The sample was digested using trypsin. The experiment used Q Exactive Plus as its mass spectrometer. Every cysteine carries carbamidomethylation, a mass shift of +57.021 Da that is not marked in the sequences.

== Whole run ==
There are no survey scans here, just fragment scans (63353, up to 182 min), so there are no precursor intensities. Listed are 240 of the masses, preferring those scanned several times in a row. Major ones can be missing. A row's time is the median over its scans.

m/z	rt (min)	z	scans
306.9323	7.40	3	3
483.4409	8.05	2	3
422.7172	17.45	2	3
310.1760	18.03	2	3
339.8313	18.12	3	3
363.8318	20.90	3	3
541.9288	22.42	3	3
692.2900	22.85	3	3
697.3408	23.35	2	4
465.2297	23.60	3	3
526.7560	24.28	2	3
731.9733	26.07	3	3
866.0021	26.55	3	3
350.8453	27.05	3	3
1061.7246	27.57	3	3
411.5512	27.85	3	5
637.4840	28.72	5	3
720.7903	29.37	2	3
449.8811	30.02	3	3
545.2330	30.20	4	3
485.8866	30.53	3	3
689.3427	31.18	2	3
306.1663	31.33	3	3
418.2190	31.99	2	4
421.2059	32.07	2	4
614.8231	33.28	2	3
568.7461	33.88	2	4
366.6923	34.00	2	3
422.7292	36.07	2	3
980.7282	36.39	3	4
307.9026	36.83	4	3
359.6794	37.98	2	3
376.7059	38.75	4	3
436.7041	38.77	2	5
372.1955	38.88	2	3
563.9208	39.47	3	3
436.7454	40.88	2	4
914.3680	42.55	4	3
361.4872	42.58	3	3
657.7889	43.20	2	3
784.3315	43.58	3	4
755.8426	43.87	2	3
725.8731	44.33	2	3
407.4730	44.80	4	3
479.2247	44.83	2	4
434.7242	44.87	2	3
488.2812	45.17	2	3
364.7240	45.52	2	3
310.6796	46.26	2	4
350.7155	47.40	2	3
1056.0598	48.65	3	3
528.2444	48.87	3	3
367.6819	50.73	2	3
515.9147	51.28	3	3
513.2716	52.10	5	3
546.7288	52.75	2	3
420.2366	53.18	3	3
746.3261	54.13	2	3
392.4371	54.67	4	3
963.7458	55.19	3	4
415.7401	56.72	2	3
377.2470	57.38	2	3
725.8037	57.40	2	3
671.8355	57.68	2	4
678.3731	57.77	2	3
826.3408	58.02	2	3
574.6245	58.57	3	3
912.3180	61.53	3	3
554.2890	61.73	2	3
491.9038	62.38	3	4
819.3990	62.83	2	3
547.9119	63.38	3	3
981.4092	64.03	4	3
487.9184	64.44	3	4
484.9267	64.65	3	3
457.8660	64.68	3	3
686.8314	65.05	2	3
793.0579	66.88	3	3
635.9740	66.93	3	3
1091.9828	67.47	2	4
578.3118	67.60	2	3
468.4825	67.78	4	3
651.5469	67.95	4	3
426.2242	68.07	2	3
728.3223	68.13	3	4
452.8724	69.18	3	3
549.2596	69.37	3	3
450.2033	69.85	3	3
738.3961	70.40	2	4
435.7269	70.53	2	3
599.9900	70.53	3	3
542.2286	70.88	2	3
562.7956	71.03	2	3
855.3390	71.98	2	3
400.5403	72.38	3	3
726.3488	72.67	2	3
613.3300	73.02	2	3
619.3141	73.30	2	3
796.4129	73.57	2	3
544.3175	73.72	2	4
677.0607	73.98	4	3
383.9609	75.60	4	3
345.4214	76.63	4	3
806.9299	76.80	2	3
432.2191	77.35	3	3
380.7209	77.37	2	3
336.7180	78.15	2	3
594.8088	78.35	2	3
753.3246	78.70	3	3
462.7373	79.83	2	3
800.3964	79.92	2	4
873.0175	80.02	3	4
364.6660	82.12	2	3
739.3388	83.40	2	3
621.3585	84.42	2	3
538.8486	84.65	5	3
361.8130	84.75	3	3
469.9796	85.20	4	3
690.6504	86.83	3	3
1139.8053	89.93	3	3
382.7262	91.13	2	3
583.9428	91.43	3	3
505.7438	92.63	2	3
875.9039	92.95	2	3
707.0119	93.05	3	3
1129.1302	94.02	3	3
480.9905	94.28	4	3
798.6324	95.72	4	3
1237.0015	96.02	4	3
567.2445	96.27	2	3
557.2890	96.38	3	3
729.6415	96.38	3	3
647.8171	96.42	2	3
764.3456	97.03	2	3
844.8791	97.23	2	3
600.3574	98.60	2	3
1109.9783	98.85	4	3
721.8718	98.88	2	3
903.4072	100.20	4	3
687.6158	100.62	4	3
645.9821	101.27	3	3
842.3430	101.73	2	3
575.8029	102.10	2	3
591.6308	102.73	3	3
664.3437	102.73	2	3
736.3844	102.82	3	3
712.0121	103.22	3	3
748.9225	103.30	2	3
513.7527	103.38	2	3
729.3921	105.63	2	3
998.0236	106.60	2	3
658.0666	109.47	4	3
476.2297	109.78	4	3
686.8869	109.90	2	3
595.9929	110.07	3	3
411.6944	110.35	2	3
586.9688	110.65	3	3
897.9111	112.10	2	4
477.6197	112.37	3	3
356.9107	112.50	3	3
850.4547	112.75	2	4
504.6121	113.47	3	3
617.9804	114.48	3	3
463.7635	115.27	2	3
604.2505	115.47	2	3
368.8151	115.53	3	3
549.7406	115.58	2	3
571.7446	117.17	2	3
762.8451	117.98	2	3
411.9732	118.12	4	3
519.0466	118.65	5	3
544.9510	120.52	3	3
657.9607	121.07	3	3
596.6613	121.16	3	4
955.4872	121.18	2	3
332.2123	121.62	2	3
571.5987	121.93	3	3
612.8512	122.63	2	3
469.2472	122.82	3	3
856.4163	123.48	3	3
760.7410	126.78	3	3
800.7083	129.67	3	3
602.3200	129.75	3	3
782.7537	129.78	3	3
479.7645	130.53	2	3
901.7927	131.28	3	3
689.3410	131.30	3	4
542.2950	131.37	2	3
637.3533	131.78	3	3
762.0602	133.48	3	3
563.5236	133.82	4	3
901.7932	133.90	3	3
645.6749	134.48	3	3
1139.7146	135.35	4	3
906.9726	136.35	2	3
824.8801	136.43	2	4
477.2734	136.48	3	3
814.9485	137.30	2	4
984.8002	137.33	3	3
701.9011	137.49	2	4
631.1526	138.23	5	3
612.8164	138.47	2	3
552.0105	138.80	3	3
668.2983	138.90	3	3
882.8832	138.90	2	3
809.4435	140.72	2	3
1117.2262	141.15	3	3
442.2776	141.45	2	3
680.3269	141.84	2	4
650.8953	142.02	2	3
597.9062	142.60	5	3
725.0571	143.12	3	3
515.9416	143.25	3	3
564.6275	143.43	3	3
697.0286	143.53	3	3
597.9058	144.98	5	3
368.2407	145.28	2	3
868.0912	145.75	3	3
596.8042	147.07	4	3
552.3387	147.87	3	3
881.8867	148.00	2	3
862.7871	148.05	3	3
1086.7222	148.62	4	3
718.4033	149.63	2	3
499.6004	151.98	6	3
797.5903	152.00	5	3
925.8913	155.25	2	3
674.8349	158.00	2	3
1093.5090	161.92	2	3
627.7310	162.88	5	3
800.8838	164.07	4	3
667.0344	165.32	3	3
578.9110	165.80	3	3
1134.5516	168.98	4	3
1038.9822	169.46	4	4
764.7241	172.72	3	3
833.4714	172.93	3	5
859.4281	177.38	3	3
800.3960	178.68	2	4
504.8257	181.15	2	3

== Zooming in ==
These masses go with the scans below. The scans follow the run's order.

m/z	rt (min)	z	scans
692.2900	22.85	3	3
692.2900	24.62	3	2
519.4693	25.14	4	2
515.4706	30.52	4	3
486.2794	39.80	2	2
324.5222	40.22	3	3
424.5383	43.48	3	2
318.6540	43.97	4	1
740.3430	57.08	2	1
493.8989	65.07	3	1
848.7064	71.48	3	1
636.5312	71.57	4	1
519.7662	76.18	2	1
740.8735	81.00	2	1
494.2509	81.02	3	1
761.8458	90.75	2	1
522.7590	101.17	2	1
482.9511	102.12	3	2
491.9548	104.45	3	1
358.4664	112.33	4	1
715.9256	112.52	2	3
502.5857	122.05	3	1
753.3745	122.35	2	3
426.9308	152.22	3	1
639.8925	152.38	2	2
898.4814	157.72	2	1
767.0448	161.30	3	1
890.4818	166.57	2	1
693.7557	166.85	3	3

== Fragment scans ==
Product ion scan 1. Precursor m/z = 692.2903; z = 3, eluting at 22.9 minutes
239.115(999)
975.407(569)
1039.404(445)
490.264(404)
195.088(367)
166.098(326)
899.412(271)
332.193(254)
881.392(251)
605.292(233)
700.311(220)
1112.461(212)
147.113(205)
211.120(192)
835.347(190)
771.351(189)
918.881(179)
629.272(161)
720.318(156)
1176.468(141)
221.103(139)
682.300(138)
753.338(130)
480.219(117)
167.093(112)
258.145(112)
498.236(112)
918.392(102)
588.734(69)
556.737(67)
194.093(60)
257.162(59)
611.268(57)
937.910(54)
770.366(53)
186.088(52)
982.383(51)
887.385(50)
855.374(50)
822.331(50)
Peak annotations: 147.113 = y1, 167.093 = int(HG-CO), 186.088 = int(GQ), 195.088 = int(HG), 211.120 = a2, 221.103 = b2-H2O, 239.115 = b2, 257.162 = y2-H2O, 258.145 = y2-NH3, 332.193 = y3, 480.219 = b5-H2O, 490.264 = y5, 498.236 = b5, 556.737 = y11-CH4SO^2+, 588.734 = y11^2+, 605.292 = y6, 611.268 = b6-H2O, 629.272 = b6, 682.300 = b7-H2O, 700.311 = b7, 720.318 = y7, 753.338 = b8-H2O, 771.351 = b8, 835.347 = y8, 881.392 = b9-H2O, 899.412 = b9, 918.881 = y18^2+, 975.407 = y10-CH4SO, 982.383 = y9, 1039.404 = y10, 1112.461 = y11-CH4SO, 1176.468 = y11
Top candidate: HTSTAMAAQHGM[Oxidation]DDDGTGQK (confidence 0.99)

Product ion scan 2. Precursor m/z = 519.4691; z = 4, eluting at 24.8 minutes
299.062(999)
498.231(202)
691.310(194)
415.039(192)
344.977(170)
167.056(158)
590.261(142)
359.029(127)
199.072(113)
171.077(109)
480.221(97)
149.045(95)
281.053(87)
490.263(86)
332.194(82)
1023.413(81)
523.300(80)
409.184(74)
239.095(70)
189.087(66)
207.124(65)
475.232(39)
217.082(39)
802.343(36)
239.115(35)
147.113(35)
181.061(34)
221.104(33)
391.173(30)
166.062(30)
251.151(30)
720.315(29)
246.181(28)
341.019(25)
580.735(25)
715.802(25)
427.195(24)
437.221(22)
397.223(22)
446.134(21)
The same neutral mass as scan 1, at another charge, but 2 min later. A modification may sit on another residue here, which would move the fragments between the two sites. Recurring here: scan 1's b2, b5, y1, y3, y5 and y7.
Peak annotations: 147.113 = y1, 221.104 = b2-H2O, 239.115 = b2, 332.194 = y3, 409.184 = b4-H2O, 427.195 = b4, 480.221 = b5-H2O, 490.263 = y5, 498.231 = b5, 580.735 = y11^2+, 715.802 = y14^2+, 720.315 = y7, 1023.413 = y10
Top candidate: HTSTAM[Oxidation]AAQHGMDDDGTGQK (confidence 0.98)

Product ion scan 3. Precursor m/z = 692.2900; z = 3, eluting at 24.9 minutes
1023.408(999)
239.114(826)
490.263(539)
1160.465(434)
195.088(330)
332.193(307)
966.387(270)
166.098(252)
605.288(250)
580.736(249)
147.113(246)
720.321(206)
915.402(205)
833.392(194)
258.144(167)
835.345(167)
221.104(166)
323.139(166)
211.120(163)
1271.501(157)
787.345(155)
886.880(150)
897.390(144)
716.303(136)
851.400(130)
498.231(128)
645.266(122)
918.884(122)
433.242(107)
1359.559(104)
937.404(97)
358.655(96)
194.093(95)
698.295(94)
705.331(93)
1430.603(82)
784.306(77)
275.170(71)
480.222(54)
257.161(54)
The same neutral mass as scan 2, at another charge and at about the same time. The peaks in common include that scan's b2, b5, y1, y3, y5, y7, y10 and y11^2+.
Peak annotations: 147.113 = y1, 195.088 = int(HG), 211.120 = a2, 221.104 = b2-H2O, 239.114 = b2, 257.161 = y2-H2O, 258.144 = y2-NH3, 275.170 = y2, 323.139 = b6^2+, 332.193 = y3, 358.655 = b7^2+, 433.242 = y4, 480.222 = b5-H2O, 490.263 = y5, 498.231 = b5, 580.736 = y11^2+, 605.288 = y6, 645.266 = b6, 698.295 = b7-H2O, 716.303 = b7, 720.321 = y7, 784.306 = b15-H2O^2+, 787.345 = b8, 835.345 = y8, 851.400 = b9-CH4SO, 886.880 = y18-CH4SO^2+, 897.390 = b9-H2O, 915.402 = b9, 918.884 = y18^2+, 966.387 = y9, 1023.408 = y10, 1160.465 = y11, 1271.501 = y12-NH3, 1359.559 = y13, 1430.603 = y14
Top candidate: HTSTAM[Oxidation]AAQHGMDDDGTGQK (confidence 0.99)

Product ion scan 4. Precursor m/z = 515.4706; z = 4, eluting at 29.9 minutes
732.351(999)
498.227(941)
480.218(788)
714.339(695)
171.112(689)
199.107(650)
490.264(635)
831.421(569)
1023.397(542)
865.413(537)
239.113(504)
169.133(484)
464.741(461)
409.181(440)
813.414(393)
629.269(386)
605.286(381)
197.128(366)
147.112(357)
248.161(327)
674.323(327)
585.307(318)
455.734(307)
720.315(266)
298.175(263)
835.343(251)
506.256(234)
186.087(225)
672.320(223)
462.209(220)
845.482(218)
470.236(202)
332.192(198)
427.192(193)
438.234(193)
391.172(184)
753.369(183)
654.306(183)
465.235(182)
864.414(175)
Against scan 2, this peptide measures about 15.99 Da lighter. Shared peaks include scan 2's b2, b4, b5, y1, y3, y5, y7 and y10.
Peak annotations: 147.112 = y1, 239.113 = b2, 332.192 = y3, 409.181 = b4-H2O, 427.192 = b4, 470.236 = a5, 480.218 = b5-H2O, 490.264 = y5, 498.227 = b5, 605.286 = y6, 629.269 = b6, 720.315 = y7, 835.343 = y8, 1023.397 = y10
Top candidate: HTSTAMAAQHGMDDDGTGQK (confidence 0.99)

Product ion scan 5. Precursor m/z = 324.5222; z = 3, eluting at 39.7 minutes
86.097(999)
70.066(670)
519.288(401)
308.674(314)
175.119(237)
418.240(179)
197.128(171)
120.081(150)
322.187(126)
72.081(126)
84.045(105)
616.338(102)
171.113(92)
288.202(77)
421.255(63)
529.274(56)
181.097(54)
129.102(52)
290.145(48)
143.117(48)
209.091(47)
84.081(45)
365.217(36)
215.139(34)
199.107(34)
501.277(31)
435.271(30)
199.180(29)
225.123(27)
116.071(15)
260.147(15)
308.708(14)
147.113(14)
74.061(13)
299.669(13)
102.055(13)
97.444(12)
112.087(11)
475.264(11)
Peak annotations: 70.066 = imm. P, 74.061 = imm. T, 84.045 = imm. E-H2O, 84.081 = imm. K-NH3, 86.097 = imm. L/I, 102.055 = a1, 112.087 = imm. R-NH3, 171.113 = int(PT-CO), 175.119 = y1, 181.097 = int(PT-H2O), 199.107 = int(PT), 215.139 = a2, 225.123 = b2-H2O, 260.147 = y4^2+, 290.145 = y2, 299.669 = y5-H2O^2+, 308.674 = y5^2+, 365.217 = y6^2+, 418.240 = y3, 501.277 = y4-H2O, 519.288 = y4, 616.338 = y5
Top candidate: ELLPTKDR (confidence 0.99)

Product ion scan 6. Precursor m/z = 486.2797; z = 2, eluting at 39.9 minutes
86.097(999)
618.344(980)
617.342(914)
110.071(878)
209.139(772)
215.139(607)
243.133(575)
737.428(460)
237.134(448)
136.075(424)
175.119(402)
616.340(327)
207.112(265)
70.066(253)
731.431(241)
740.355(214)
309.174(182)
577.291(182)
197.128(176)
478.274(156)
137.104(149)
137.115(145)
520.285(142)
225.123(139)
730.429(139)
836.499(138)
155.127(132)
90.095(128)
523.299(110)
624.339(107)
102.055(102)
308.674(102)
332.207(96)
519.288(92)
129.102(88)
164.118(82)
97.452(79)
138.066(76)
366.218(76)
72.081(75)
The same neutral mass as scan 5, at another charge and at about the same time. The peaks in common include that scan's y1, y4, y5 and y5^2+.
Peak annotations: 70.066 = imm. P, 86.097 = imm. L/I, 102.055 = a1, 175.119 = y1, 215.139 = a2, 225.123 = b2-H2O, 243.133 = b2, 308.674 = y5^2+, 519.288 = y4, 616.340 = y5
Top candidate: ELLPTKDR (confidence 0.95)

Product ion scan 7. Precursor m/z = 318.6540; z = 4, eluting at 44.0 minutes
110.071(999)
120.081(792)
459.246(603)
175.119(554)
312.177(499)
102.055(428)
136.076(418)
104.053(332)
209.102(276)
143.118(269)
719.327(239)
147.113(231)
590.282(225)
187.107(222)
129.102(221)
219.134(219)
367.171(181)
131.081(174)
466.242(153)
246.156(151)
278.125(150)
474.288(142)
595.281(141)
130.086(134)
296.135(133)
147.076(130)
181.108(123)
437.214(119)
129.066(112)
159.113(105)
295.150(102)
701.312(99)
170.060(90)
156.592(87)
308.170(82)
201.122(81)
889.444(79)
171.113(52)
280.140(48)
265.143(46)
Peak annotations: 102.055 = imm. E, 104.053 = imm. M, 110.071 = imm. H, 120.081 = imm. F, 143.118 = int(AV-CO), 147.076 = a2, 156.592 = y2^2+, 171.113 = int(AV), 175.119 = y1, 181.108 = int(AH-CO), 209.102 = int(AH), 278.125 = int(SAH-H2O), 280.140 = int(AHA), 295.150 = y2-NH3, 296.135 = int(SAH), 308.170 = int(HAV), 312.177 = y2, 367.171 = int(SAHA), 437.214 = int(HAVE), 459.246 = y3, 590.282 = y4, 701.312 = y5-H2O, 719.327 = y5
Top candidate: SSAHAVEMFHR (confidence 0.99)

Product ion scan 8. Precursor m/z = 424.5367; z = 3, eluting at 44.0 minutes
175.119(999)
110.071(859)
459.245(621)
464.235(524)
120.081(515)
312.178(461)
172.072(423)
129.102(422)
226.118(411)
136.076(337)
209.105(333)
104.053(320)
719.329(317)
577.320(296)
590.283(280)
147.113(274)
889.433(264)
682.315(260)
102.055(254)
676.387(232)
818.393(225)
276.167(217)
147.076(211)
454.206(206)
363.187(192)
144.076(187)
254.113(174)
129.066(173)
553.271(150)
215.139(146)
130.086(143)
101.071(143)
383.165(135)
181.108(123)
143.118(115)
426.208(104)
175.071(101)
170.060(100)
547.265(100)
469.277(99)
The same neutral mass as scan 7, at another charge and at about the same time. Recurring here: that scan's y1, y2, y3, y4 and y5.
Peak annotations: 102.055 = imm. E, 104.053 = imm. M, 110.071 = imm. H, 120.081 = imm. F, 147.076 = a2, 175.071 = b2, 175.119 = y1, 312.178 = y2, 383.165 = b4, 426.208 = a5, 454.206 = b5, 459.245 = y3, 553.271 = b6, 590.283 = y4, 682.315 = b7, 719.329 = y5, 818.393 = y6, 889.433 = y7
Top candidate: SSAHAVEMFHR (confidence 0.99)

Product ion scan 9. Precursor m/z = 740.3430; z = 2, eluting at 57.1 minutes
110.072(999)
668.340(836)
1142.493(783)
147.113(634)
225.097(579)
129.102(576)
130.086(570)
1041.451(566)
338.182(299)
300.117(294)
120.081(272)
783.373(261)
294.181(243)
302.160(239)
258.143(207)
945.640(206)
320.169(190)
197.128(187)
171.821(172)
Peak annotations: 110.072 = imm. H, 120.081 = imm. F, 129.102 = y1-H2O, 130.086 = y1-NH3, 147.113 = y1, 225.097 = int(SH), 294.181 = y2, 320.169 = b3-H2O, 338.182 = b3, 668.340 = y5, 783.373 = y6, 1041.451 = y8, 1142.493 = y9
Top candidate: ISHTEEDCLTFK (confidence 0.99)

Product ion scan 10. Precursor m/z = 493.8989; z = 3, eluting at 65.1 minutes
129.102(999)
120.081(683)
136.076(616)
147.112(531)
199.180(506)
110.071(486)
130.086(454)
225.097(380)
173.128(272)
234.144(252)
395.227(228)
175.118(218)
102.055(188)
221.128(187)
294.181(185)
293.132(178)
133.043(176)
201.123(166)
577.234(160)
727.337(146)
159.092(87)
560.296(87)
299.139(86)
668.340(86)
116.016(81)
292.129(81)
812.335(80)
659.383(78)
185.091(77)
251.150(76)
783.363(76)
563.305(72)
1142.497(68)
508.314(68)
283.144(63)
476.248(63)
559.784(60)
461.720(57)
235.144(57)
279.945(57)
The same neutral mass as scan 9, in a different charge state, but 8 min later. The peaks in common include that scan's y1, y2, y5, y6 and y9.
Peak annotations: 102.055 = imm. E, 110.071 = imm. H, 120.081 = imm. F, 129.102 = y1-H2O, 130.086 = y1-NH3, 133.043 = imm. C(cam), 147.112 = y1, 173.128 = a2, 201.123 = b2, 294.181 = y2, 395.227 = y3, 508.314 = y4, 668.340 = y5, 783.363 = y6, 812.335 = b7, 1142.497 = y9
Top candidate: ISHTEEDCLTFK (confidence 0.99)

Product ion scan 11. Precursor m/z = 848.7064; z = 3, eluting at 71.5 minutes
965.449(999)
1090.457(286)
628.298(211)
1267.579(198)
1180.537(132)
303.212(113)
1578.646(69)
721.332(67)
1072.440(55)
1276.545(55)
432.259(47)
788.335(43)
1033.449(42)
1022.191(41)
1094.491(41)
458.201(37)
Peak annotations: 303.212 = y2, 432.259 = y3, 458.201 = b4, 628.298 = b6, 721.332 = y5, 788.335 = b7, 965.449 = y7, 1033.449 = b10, 1072.440 = b11-H2O, 1090.457 = b11, 1180.537 = y9, 1267.579 = y10, 1276.545 = b12, 1578.646 = b15
Top candidate: ERGDAVCTGSGWSSQPFCEEKR as its M+1 isotope (confidence 0.99)

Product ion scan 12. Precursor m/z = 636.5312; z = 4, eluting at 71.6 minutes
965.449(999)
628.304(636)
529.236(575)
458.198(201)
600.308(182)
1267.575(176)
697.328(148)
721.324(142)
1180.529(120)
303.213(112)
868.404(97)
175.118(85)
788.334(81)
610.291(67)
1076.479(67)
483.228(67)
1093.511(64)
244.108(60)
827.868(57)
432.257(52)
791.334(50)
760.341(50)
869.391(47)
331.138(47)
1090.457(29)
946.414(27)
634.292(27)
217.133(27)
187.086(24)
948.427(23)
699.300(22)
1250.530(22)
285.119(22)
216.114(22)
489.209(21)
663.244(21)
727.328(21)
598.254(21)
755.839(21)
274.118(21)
Peak annotations: 175.118 = y1, 216.114 = int(GW-CO), 244.108 = int(GW), 274.118 = int(WS), 303.213 = y2, 331.138 = int(SGW), 432.257 = y3, 458.198 = b4, 483.228 = y7^2+, 489.209 = int(WSSQ), 529.236 = b5, 600.308 = a6, 610.291 = b6-H2O, 628.304 = b6, 634.292 = y10^2+, 663.244 = int(PFCEE), 721.324 = y5, 727.328 = y11^2+, 755.839 = y12^2+, 760.341 = a7, 788.334 = b7, 791.334 = int(PFCEEK), 827.868 = y14^2+, 868.404 = y6, 869.391 = y15-H2O^2+, 946.414 = b9, 948.427 = y7-NH3, 965.449 = y7, 1076.479 = y8-NH3, 1090.457 = b11, 1093.511 = y8, 1180.529 = y9, 1250.530 = y10-NH3, 1267.575 = y10
Top candidate: ERGDAVCTGSGWSSQPFCEEKR (confidence 0.99)

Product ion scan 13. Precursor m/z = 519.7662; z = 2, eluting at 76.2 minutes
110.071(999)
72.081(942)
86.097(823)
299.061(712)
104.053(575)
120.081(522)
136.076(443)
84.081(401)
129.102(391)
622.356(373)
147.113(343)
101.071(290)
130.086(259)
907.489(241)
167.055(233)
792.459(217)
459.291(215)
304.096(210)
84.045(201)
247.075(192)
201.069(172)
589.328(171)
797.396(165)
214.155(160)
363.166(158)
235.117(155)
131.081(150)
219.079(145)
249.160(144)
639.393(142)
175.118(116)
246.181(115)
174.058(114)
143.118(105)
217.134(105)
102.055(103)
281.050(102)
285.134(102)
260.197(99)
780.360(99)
Peak annotations: 84.045 = imm. Q-NH3, 84.081 = imm. K-NH3, 86.097 = imm. L/I, 101.071 = imm. Q, 104.053 = imm. M, 129.102 = y1-H2O, 130.086 = y1-NH3, 136.076 = imm. Y, 147.113 = y1, 219.079 = a2, 247.075 = b2, 260.197 = y2, 304.096 = b3, 363.166 = int(YAQ), 459.291 = y4, 622.356 = y5, 792.459 = y7, 907.489 = y8
Top candidate: MDGLYAQIK (confidence 0.99)

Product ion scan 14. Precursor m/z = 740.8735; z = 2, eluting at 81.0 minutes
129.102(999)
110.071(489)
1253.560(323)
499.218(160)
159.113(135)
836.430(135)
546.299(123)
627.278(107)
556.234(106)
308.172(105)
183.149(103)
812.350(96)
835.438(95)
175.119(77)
Peak annotations: 110.071 = imm. H, 308.172 = int(GHL), 499.218 = y4, 556.234 = y5, 627.278 = y6, 812.350 = y8, 1253.560 = y13
Top candidate: KVADALANAAGHLDD (confidence 0.90)

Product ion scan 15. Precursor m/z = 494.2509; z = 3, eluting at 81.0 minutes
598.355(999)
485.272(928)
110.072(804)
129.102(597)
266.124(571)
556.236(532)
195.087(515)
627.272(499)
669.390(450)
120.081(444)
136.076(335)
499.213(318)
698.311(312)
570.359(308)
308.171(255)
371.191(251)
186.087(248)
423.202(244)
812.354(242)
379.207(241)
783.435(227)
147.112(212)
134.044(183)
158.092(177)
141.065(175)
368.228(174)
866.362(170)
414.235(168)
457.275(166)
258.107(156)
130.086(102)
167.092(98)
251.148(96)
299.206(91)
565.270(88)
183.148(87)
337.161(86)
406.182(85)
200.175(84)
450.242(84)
The same neutral mass as scan 14, at another charge and at about the same time. Recurring here: that scan's y4, y5, y6 and y8.
Peak annotations: 110.072 = imm. H, 134.044 = y1, 158.092 = int(AN-CO), 167.092 = int(GH-CO), 186.087 = int(AN), 195.087 = int(GH), 200.175 = a2, 251.148 = int(HL), 258.107 = int(ADA), 266.124 = int(AGH), 299.206 = b3, 308.171 = int(GHL), 337.161 = int(AAGH), 371.191 = int(ADAL), 379.207 = int(AGHL), 414.235 = b4, 457.275 = a5, 485.272 = b5, 499.213 = y4, 556.236 = y5, 570.359 = a6, 598.355 = b6, 627.272 = y6, 669.390 = b7, 698.311 = y7, 783.435 = b8, 812.354 = y8, 866.362 = y9-NH3
Top candidate: KVADALANAAGHLDD (confidence 0.99)

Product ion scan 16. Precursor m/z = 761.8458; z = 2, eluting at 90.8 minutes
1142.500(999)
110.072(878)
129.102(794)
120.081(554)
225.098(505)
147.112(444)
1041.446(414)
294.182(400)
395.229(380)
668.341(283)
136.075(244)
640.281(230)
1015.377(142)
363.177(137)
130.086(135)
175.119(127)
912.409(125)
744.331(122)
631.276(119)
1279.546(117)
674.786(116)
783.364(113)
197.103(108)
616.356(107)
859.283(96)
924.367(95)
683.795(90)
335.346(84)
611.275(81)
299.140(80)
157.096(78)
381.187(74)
Relative to scan 10, the neutral mass is about 43.00 Da heavier. The peaks in common include scan 10's y1, y2, y3, y5, y6 and y9.
Peak annotations: 110.072 = imm. H, 120.081 = imm. F, 129.102 = a1, 130.086 = y1-NH3, 147.112 = y1, 157.096 = b1, 197.103 = int(SH-CO), 225.098 = int(SH), 294.182 = y2, 363.177 = b3-H2O, 381.187 = b3, 395.229 = y3, 611.275 = b5, 631.276 = y10-H2O^2+, 640.281 = y10^2+, 668.341 = y5, 674.786 = y11-H2O^2+, 683.795 = y11^2+, 783.364 = y6, 912.409 = y7, 1015.377 = b8, 1041.446 = y8, 1142.500 = y9, 1279.546 = y10
Top candidate: [Carbamyl]-ISHTEEDCLTFK (confidence 0.90)

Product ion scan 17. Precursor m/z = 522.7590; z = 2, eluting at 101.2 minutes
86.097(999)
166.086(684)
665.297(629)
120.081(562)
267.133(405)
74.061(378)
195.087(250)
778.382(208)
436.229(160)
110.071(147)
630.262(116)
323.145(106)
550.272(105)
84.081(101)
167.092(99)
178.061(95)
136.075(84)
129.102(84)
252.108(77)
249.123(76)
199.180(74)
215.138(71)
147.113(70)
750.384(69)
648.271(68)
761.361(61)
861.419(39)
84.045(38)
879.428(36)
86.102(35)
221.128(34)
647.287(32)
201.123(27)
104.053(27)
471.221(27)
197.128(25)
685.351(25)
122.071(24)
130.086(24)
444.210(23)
Peak annotations: 74.061 = imm. T, 86.097 = imm. L/I, 110.071 = imm. H, 120.081 = imm. F, 166.086 = y1, 167.092 = a2, 195.087 = b2, 197.128 = int(LT-H2O), 215.138 = int(LT), 249.123 = y2-H2O, 252.108 = b3, 267.133 = y2, 323.145 = b4, 436.229 = b5, 444.210 = int(NDLT), 550.272 = b6, 647.287 = b7-H2O, 648.271 = b7-NH3, 665.297 = b7, 750.384 = a8, 761.361 = b8-NH3, 778.382 = b8, 861.419 = b9-H2O, 879.428 = b9
Top candidate: GHGALNDLTF (confidence 0.99)

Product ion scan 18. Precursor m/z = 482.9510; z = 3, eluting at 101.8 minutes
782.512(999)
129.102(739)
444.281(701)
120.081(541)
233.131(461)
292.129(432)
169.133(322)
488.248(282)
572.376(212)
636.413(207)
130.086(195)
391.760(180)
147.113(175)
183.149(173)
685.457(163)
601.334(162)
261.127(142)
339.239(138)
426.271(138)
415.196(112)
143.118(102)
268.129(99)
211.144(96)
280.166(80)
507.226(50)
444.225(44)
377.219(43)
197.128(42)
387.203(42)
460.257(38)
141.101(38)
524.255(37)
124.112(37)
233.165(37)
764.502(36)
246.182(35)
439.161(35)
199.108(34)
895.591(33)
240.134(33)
Peak annotations: 120.081 = imm. F, 129.102 = y1-H2O, 130.086 = y1-NH3, 147.113 = y1, 183.149 = int(IP-CO), 197.128 = b2-CH4SO, 199.108 = int(PT), 211.144 = int(IP), 233.131 = a2, 246.182 = y2, 261.127 = b2, 292.129 = int(SGF), 339.239 = int(PLK), 391.760 = y7^2+, 426.271 = y4-H2O, 444.281 = y4, 488.248 = b5-CH4SO, 572.376 = y5, 601.334 = b11^2+, 685.457 = y6, 764.502 = y7-H2O, 782.512 = y7, 895.591 = y8
Top candidate: M[Oxidation]LSGFIPLKPTVK (confidence 0.99)

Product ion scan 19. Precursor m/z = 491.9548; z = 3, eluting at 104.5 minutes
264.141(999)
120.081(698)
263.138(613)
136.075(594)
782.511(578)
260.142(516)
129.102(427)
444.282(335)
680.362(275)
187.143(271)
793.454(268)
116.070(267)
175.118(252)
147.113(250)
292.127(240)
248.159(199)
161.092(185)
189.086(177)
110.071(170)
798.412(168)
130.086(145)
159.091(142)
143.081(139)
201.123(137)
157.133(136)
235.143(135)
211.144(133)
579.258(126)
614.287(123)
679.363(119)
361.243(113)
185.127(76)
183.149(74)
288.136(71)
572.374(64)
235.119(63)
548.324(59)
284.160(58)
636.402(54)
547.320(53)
Compared with scan 18, the neutral mass is about 27.01 Da heavier. The peaks in common include that scan's y1, y4, y5 and y7. Moved by the same mass: that scan's b2 to 288.136.
Peak annotations: 120.081 = imm. F, 129.102 = y1-H2O, 130.086 = y1-NH3, 147.113 = y1, 260.142 = a2, 288.136 = b2, 292.127 = int(SGF), 444.282 = y4, 572.374 = y5, 579.258 = b5, 636.402 = int(PLKPTV), 782.511 = y7
Top candidate: [Carbamyl]-MLSGFIPLKPTVK (confidence 0.85)

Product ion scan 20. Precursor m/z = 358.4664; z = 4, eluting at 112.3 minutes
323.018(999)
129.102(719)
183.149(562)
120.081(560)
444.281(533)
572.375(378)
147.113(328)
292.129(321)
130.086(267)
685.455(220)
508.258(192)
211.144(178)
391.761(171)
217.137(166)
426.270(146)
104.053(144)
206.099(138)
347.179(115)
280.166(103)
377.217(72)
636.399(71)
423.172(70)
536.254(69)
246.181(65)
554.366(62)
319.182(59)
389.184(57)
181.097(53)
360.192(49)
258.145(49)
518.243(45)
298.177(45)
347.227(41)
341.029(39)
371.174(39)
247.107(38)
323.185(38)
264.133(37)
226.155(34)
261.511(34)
Relative to scan 18, the neutral mass is about 15.99 Da lighter. The peaks in common include that scan's y1, y2, y4, y5, y6 and y7^2+.
Peak annotations: 104.053 = imm. M, 120.081 = imm. F, 129.102 = y1-H2O, 130.086 = y1-NH3, 147.113 = y1, 183.149 = int(IP-CO), 211.144 = int(IP), 217.137 = a2, 226.155 = int(KP), 246.181 = y2, 258.145 = int(LSG), 261.511 = y7^3+, 280.166 = int(PTV-H2O), 292.129 = int(SGF), 298.177 = int(PTV), 347.227 = y3, 371.174 = b4-H2O, 389.184 = b4, 391.761 = y7^2+, 426.270 = y4-H2O, 444.281 = y4, 508.258 = a5, 518.243 = b5-H2O, 536.254 = b5, 554.366 = y5-H2O, 572.375 = y5, 685.455 = y6
Top candidate: MLSGFIPLKPTVK (confidence 0.99)

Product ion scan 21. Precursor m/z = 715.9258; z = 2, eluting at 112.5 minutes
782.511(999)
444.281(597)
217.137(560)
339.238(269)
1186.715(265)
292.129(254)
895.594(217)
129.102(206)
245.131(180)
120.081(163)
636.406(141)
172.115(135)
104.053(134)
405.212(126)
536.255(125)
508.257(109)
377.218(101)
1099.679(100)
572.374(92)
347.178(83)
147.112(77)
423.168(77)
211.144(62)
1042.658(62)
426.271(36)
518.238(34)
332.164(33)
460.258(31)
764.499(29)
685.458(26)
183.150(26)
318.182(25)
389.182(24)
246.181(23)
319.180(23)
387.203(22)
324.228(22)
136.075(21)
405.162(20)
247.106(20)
Same neutral mass as scan 20, at another charge and at about the same time. Recurring here: that scan's b4, b5, y1, y2, y4, y5 and y6.
Peak annotations: 104.053 = imm. M, 120.081 = imm. F, 129.102 = y1-H2O, 147.112 = y1, 183.150 = int(IP-CO), 211.144 = int(IP), 217.137 = a2, 245.131 = b2, 246.181 = y2, 292.129 = int(SGF), 318.182 = int(GFI), 324.228 = int(IPL), 332.164 = b3, 339.238 = int(PLK), 389.182 = b4, 405.212 = int(LSGF), 426.271 = y4-H2O, 444.281 = y4, 508.257 = a5, 518.238 = b5-H2O, 536.255 = b5, 572.374 = y5, 636.406 = int(PLKPTV), 685.458 = y6, 764.499 = y7-H2O, 782.511 = y7, 895.594 = y8, 1042.658 = y9, 1099.679 = y10, 1186.715 = y11
Top candidate: MLSGFIPLKPTVK (confidence 0.99)

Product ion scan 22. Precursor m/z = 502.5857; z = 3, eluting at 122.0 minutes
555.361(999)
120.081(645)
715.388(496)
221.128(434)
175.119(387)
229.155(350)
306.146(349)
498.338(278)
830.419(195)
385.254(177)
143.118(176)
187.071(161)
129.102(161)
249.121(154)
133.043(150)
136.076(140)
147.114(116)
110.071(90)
Peak annotations: 120.081 = imm. F, 133.043 = imm. C(cam), 187.071 = int(GE), 221.128 = a2, 229.155 = y2, 249.121 = b2, 306.146 = b3, 385.254 = y3, 498.338 = y4, 555.361 = y5, 715.388 = y6, 830.419 = y7
Top candidate: TFGLGEADCGLRPL (confidence 0.99)

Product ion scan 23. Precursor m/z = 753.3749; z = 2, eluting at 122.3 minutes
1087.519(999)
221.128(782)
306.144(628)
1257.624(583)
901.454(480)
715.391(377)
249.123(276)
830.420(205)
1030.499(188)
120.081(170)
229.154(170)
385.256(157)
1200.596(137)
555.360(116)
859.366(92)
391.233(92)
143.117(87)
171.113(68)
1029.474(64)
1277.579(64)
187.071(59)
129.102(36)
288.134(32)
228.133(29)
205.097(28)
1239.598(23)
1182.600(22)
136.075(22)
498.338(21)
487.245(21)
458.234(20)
Same neutral mass as scan 22, at another charge and at about the same time. The peaks in common include that scan's b2, b3, y2, y3, y4, y5, y6 and y7.
Peak annotations: 120.081 = imm. F, 143.117 = int(GL-CO), 171.113 = int(GL), 187.071 = int(GE), 205.097 = int(FG), 221.128 = a2, 228.133 = int(GLG), 229.154 = y2, 249.123 = b2, 288.134 = b3-H2O, 306.144 = b3, 385.256 = y3, 458.234 = b5-H2O, 487.245 = int(CGLR), 498.338 = y4, 555.360 = y5, 715.391 = y6, 830.420 = y7, 901.454 = y8, 1030.499 = y9, 1087.519 = y10, 1182.600 = y11-H2O, 1200.596 = y11, 1257.624 = y12
Top candidate: TFGLGEADCGLRPL (confidence 0.99)

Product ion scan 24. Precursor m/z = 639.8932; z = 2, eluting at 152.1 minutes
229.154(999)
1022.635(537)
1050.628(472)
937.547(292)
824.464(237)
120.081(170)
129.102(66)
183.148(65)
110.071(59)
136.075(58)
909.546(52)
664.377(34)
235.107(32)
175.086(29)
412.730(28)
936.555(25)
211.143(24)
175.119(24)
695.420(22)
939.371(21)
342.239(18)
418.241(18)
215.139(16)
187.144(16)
Peak annotations: 187.144 = a2, 211.143 = y2-H2O, 215.139 = b2, 229.154 = y2, 342.239 = y3, 412.730 = b7^2+, 695.420 = b6, 824.464 = b7, 909.546 = a8, 937.547 = b8, 1022.635 = a9, 1050.628 = b9
Top candidate: TLRPLNELLPL (confidence 0.99)

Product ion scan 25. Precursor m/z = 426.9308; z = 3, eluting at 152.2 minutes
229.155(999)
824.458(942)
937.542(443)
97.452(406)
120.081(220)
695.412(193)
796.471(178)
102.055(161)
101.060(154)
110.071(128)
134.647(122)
The same neutral mass as scan 24, in a different charge state and at about the same time. The peaks in common include scan 24's b6, b7, b8 and y2.
Peak annotations: 102.055 = imm. E, 229.155 = y2, 695.412 = b6, 796.471 = a7, 824.458 = b7, 937.542 = b8
Top candidate: TLRPLNELLPL (confidence 0.90)

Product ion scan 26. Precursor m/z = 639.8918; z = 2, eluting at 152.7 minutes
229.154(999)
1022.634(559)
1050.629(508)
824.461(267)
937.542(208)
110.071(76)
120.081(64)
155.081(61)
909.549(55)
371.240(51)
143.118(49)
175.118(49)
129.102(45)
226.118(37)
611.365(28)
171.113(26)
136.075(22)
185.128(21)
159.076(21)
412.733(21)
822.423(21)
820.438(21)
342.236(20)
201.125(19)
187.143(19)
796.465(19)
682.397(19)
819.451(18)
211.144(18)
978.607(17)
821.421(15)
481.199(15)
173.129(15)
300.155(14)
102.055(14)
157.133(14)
Same neutral mass as scan 25, at another charge and at about the same time. Recurring here: that scan's b7, b8 and y2.
Peak annotations: 102.055 = imm. E, 187.143 = a2, 211.144 = y2-H2O, 229.154 = y2, 342.236 = y3, 371.240 = b3, 412.733 = b7^2+, 796.465 = a7, 824.461 = b7, 909.549 = a8, 937.542 = b8, 1022.634 = a9, 1050.629 = b9
Top candidate: TLRPLNELLPL (confidence 0.75)

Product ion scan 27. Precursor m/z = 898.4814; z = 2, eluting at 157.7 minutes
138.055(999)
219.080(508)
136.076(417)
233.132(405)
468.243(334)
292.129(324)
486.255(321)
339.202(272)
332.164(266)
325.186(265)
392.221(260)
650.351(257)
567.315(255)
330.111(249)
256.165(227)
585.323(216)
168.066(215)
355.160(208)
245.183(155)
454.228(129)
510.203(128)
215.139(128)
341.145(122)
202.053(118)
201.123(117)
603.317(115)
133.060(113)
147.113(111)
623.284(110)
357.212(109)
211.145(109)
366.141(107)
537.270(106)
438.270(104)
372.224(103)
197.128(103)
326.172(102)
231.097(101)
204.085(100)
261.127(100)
Peak annotations: 136.076 = imm. Y, 245.183 = y2, 256.165 = b3, 332.164 = int(AM[Oxidation]I), 339.202 = b4-H2O, 357.212 = b4, 392.221 = y3, 468.243 = b5-H2O, 486.255 = b5, 510.203 = int(YQAM[Oxidation]), 567.315 = b6-H2O, 585.323 = b6
Top candidate: AALTEVSLGSIYQAM[Oxidation]IL (confidence 0.90)

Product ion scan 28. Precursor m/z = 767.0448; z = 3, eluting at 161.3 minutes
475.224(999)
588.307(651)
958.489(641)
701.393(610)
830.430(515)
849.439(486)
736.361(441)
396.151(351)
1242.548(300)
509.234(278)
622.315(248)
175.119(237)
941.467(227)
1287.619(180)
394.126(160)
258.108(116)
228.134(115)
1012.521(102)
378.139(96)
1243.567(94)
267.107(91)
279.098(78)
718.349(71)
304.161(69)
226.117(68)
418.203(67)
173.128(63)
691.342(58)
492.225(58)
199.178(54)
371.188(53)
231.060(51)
Peak annotations: 175.119 = y1, 228.134 = int(IN), 231.060 = int(DD), 258.108 = int(QE), 267.107 = b2, 279.098 = int(YD), 304.161 = y2, 371.188 = int(QEL), 378.139 = b3-H2O, 394.126 = int(YDD), 396.151 = b3, 418.203 = y3, 475.224 = y4, 509.234 = b4, 588.307 = y5, 622.315 = b5, 701.393 = y6, 718.349 = b6-H2O, 736.361 = b6, 830.430 = y7, 849.439 = b7, 941.467 = b16^2+, 958.489 = y8, 1012.521 = b8, 1242.548 = b10, 1287.619 = y11
Top candidate: EHEIINLYDDVQELLGNER (confidence 0.99)

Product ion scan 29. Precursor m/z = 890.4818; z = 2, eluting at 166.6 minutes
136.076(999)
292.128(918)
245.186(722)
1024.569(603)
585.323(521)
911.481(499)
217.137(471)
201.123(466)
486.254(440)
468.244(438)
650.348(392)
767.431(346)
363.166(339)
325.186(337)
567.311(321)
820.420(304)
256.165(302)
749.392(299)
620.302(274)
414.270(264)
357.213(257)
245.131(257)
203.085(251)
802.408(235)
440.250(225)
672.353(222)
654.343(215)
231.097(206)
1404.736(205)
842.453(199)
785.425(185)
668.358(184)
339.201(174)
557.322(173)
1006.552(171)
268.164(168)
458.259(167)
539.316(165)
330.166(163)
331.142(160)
Against scan 27, the neutral mass is about 16.00 Da lighter. The peaks in common include that scan's b3, b4, b5, b6 and y2.
Peak annotations: 136.076 = imm. Y, 201.123 = int(SL), 203.085 = int(AM), 217.137 = int(MI-CO), 231.097 = int(TE), 245.131 = int(MI), 245.186 = y2, 256.165 = b3, 292.128 = int(YQ), 330.166 = int(TEV), 331.142 = int(QAM), 339.201 = b4-H2O, 357.213 = b4, 363.166 = int(YQA), 458.259 = a5, 468.244 = b5-H2O, 486.254 = b5, 567.311 = b6-H2O, 585.323 = b6, 654.343 = b7-H2O, 672.353 = b7, 767.431 = b8-H2O, 842.453 = b9, 911.481 = b10-H2O, 1024.569 = b11-H2O, 1404.736 = b14
Top candidate: AALTEVSLGSIYQAMIL (confidence 0.99)

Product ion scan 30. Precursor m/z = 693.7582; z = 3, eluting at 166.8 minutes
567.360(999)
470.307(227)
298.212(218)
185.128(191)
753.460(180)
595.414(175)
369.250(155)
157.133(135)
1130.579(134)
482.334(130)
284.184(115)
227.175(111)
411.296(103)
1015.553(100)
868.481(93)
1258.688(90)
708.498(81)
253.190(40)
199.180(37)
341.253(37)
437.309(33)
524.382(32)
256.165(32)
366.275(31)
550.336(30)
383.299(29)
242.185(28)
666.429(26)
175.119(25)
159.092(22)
Peak annotations: 157.133 = a2, 175.119 = y1, 185.128 = b2, 199.180 = int(LL-CO), 227.175 = int(LL), 242.185 = int(LK), 284.184 = y5^2+, 298.212 = b3, 341.253 = a4, 369.250 = b4, 411.296 = int(LLAL), 470.307 = y4, 482.334 = b5, 550.336 = y5-NH3, 567.360 = y5, 595.414 = b6, 666.429 = y6, 708.498 = b7, 753.460 = y7, 868.481 = y8, 1015.553 = y9, 1130.579 = y10, 1258.688 = y11
Top candidate: ALLALLLLKDFDSVPPVVR (confidence 0.99)

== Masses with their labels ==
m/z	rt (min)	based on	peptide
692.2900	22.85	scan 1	HTSTAMAAQHGM[Oxidation]DDDGTGQK
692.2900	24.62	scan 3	HTSTAM[Oxidation]AAQHGMDDDGTGQK
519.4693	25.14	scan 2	HTSTAM[Oxidation]AAQHGMDDDGTGQK
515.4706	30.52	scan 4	HTSTAMAAQHGMDDDGTGQK
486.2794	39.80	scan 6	ELLPTKDR
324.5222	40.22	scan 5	ELLPTKDR
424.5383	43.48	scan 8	SSAHAVEMFHR
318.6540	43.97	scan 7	SSAHAVEMFHR
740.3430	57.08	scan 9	ISHTEEDCLTFK
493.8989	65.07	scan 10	ISHTEEDCLTFK
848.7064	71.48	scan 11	ERGDAVCTGSGWSSQPFCEEKR as its M+1 isotope
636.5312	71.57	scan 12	ERGDAVCTGSGWSSQPFCEEKR
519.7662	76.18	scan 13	MDGLYAQIK
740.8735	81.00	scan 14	KVADALANAAGHLDD
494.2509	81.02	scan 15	KVADALANAAGHLDD
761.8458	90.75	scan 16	[Carbamyl]-ISHTEEDCLTFK
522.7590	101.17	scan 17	GHGALNDLTF
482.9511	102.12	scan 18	M[Oxidation]LSGFIPLKPTVK
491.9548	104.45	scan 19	[Carbamyl]-MLSGFIPLKPTVK
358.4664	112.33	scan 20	MLSGFIPLKPTVK
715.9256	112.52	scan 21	MLSGFIPLKPTVK
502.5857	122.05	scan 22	TFGLGEADCGLRPL
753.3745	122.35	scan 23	TFGLGEADCGLRPL
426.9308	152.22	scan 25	TLRPLNELLPL
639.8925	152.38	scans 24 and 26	TLRPLNELLPL
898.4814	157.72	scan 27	AALTEVSLGSIYQAM[Oxidation]IL
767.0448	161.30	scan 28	EHEIINLYDDVQELLGNER
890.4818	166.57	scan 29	AALTEVSLGSIYQAMIL
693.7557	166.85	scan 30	ALLALLLLKDFDSVPPVVR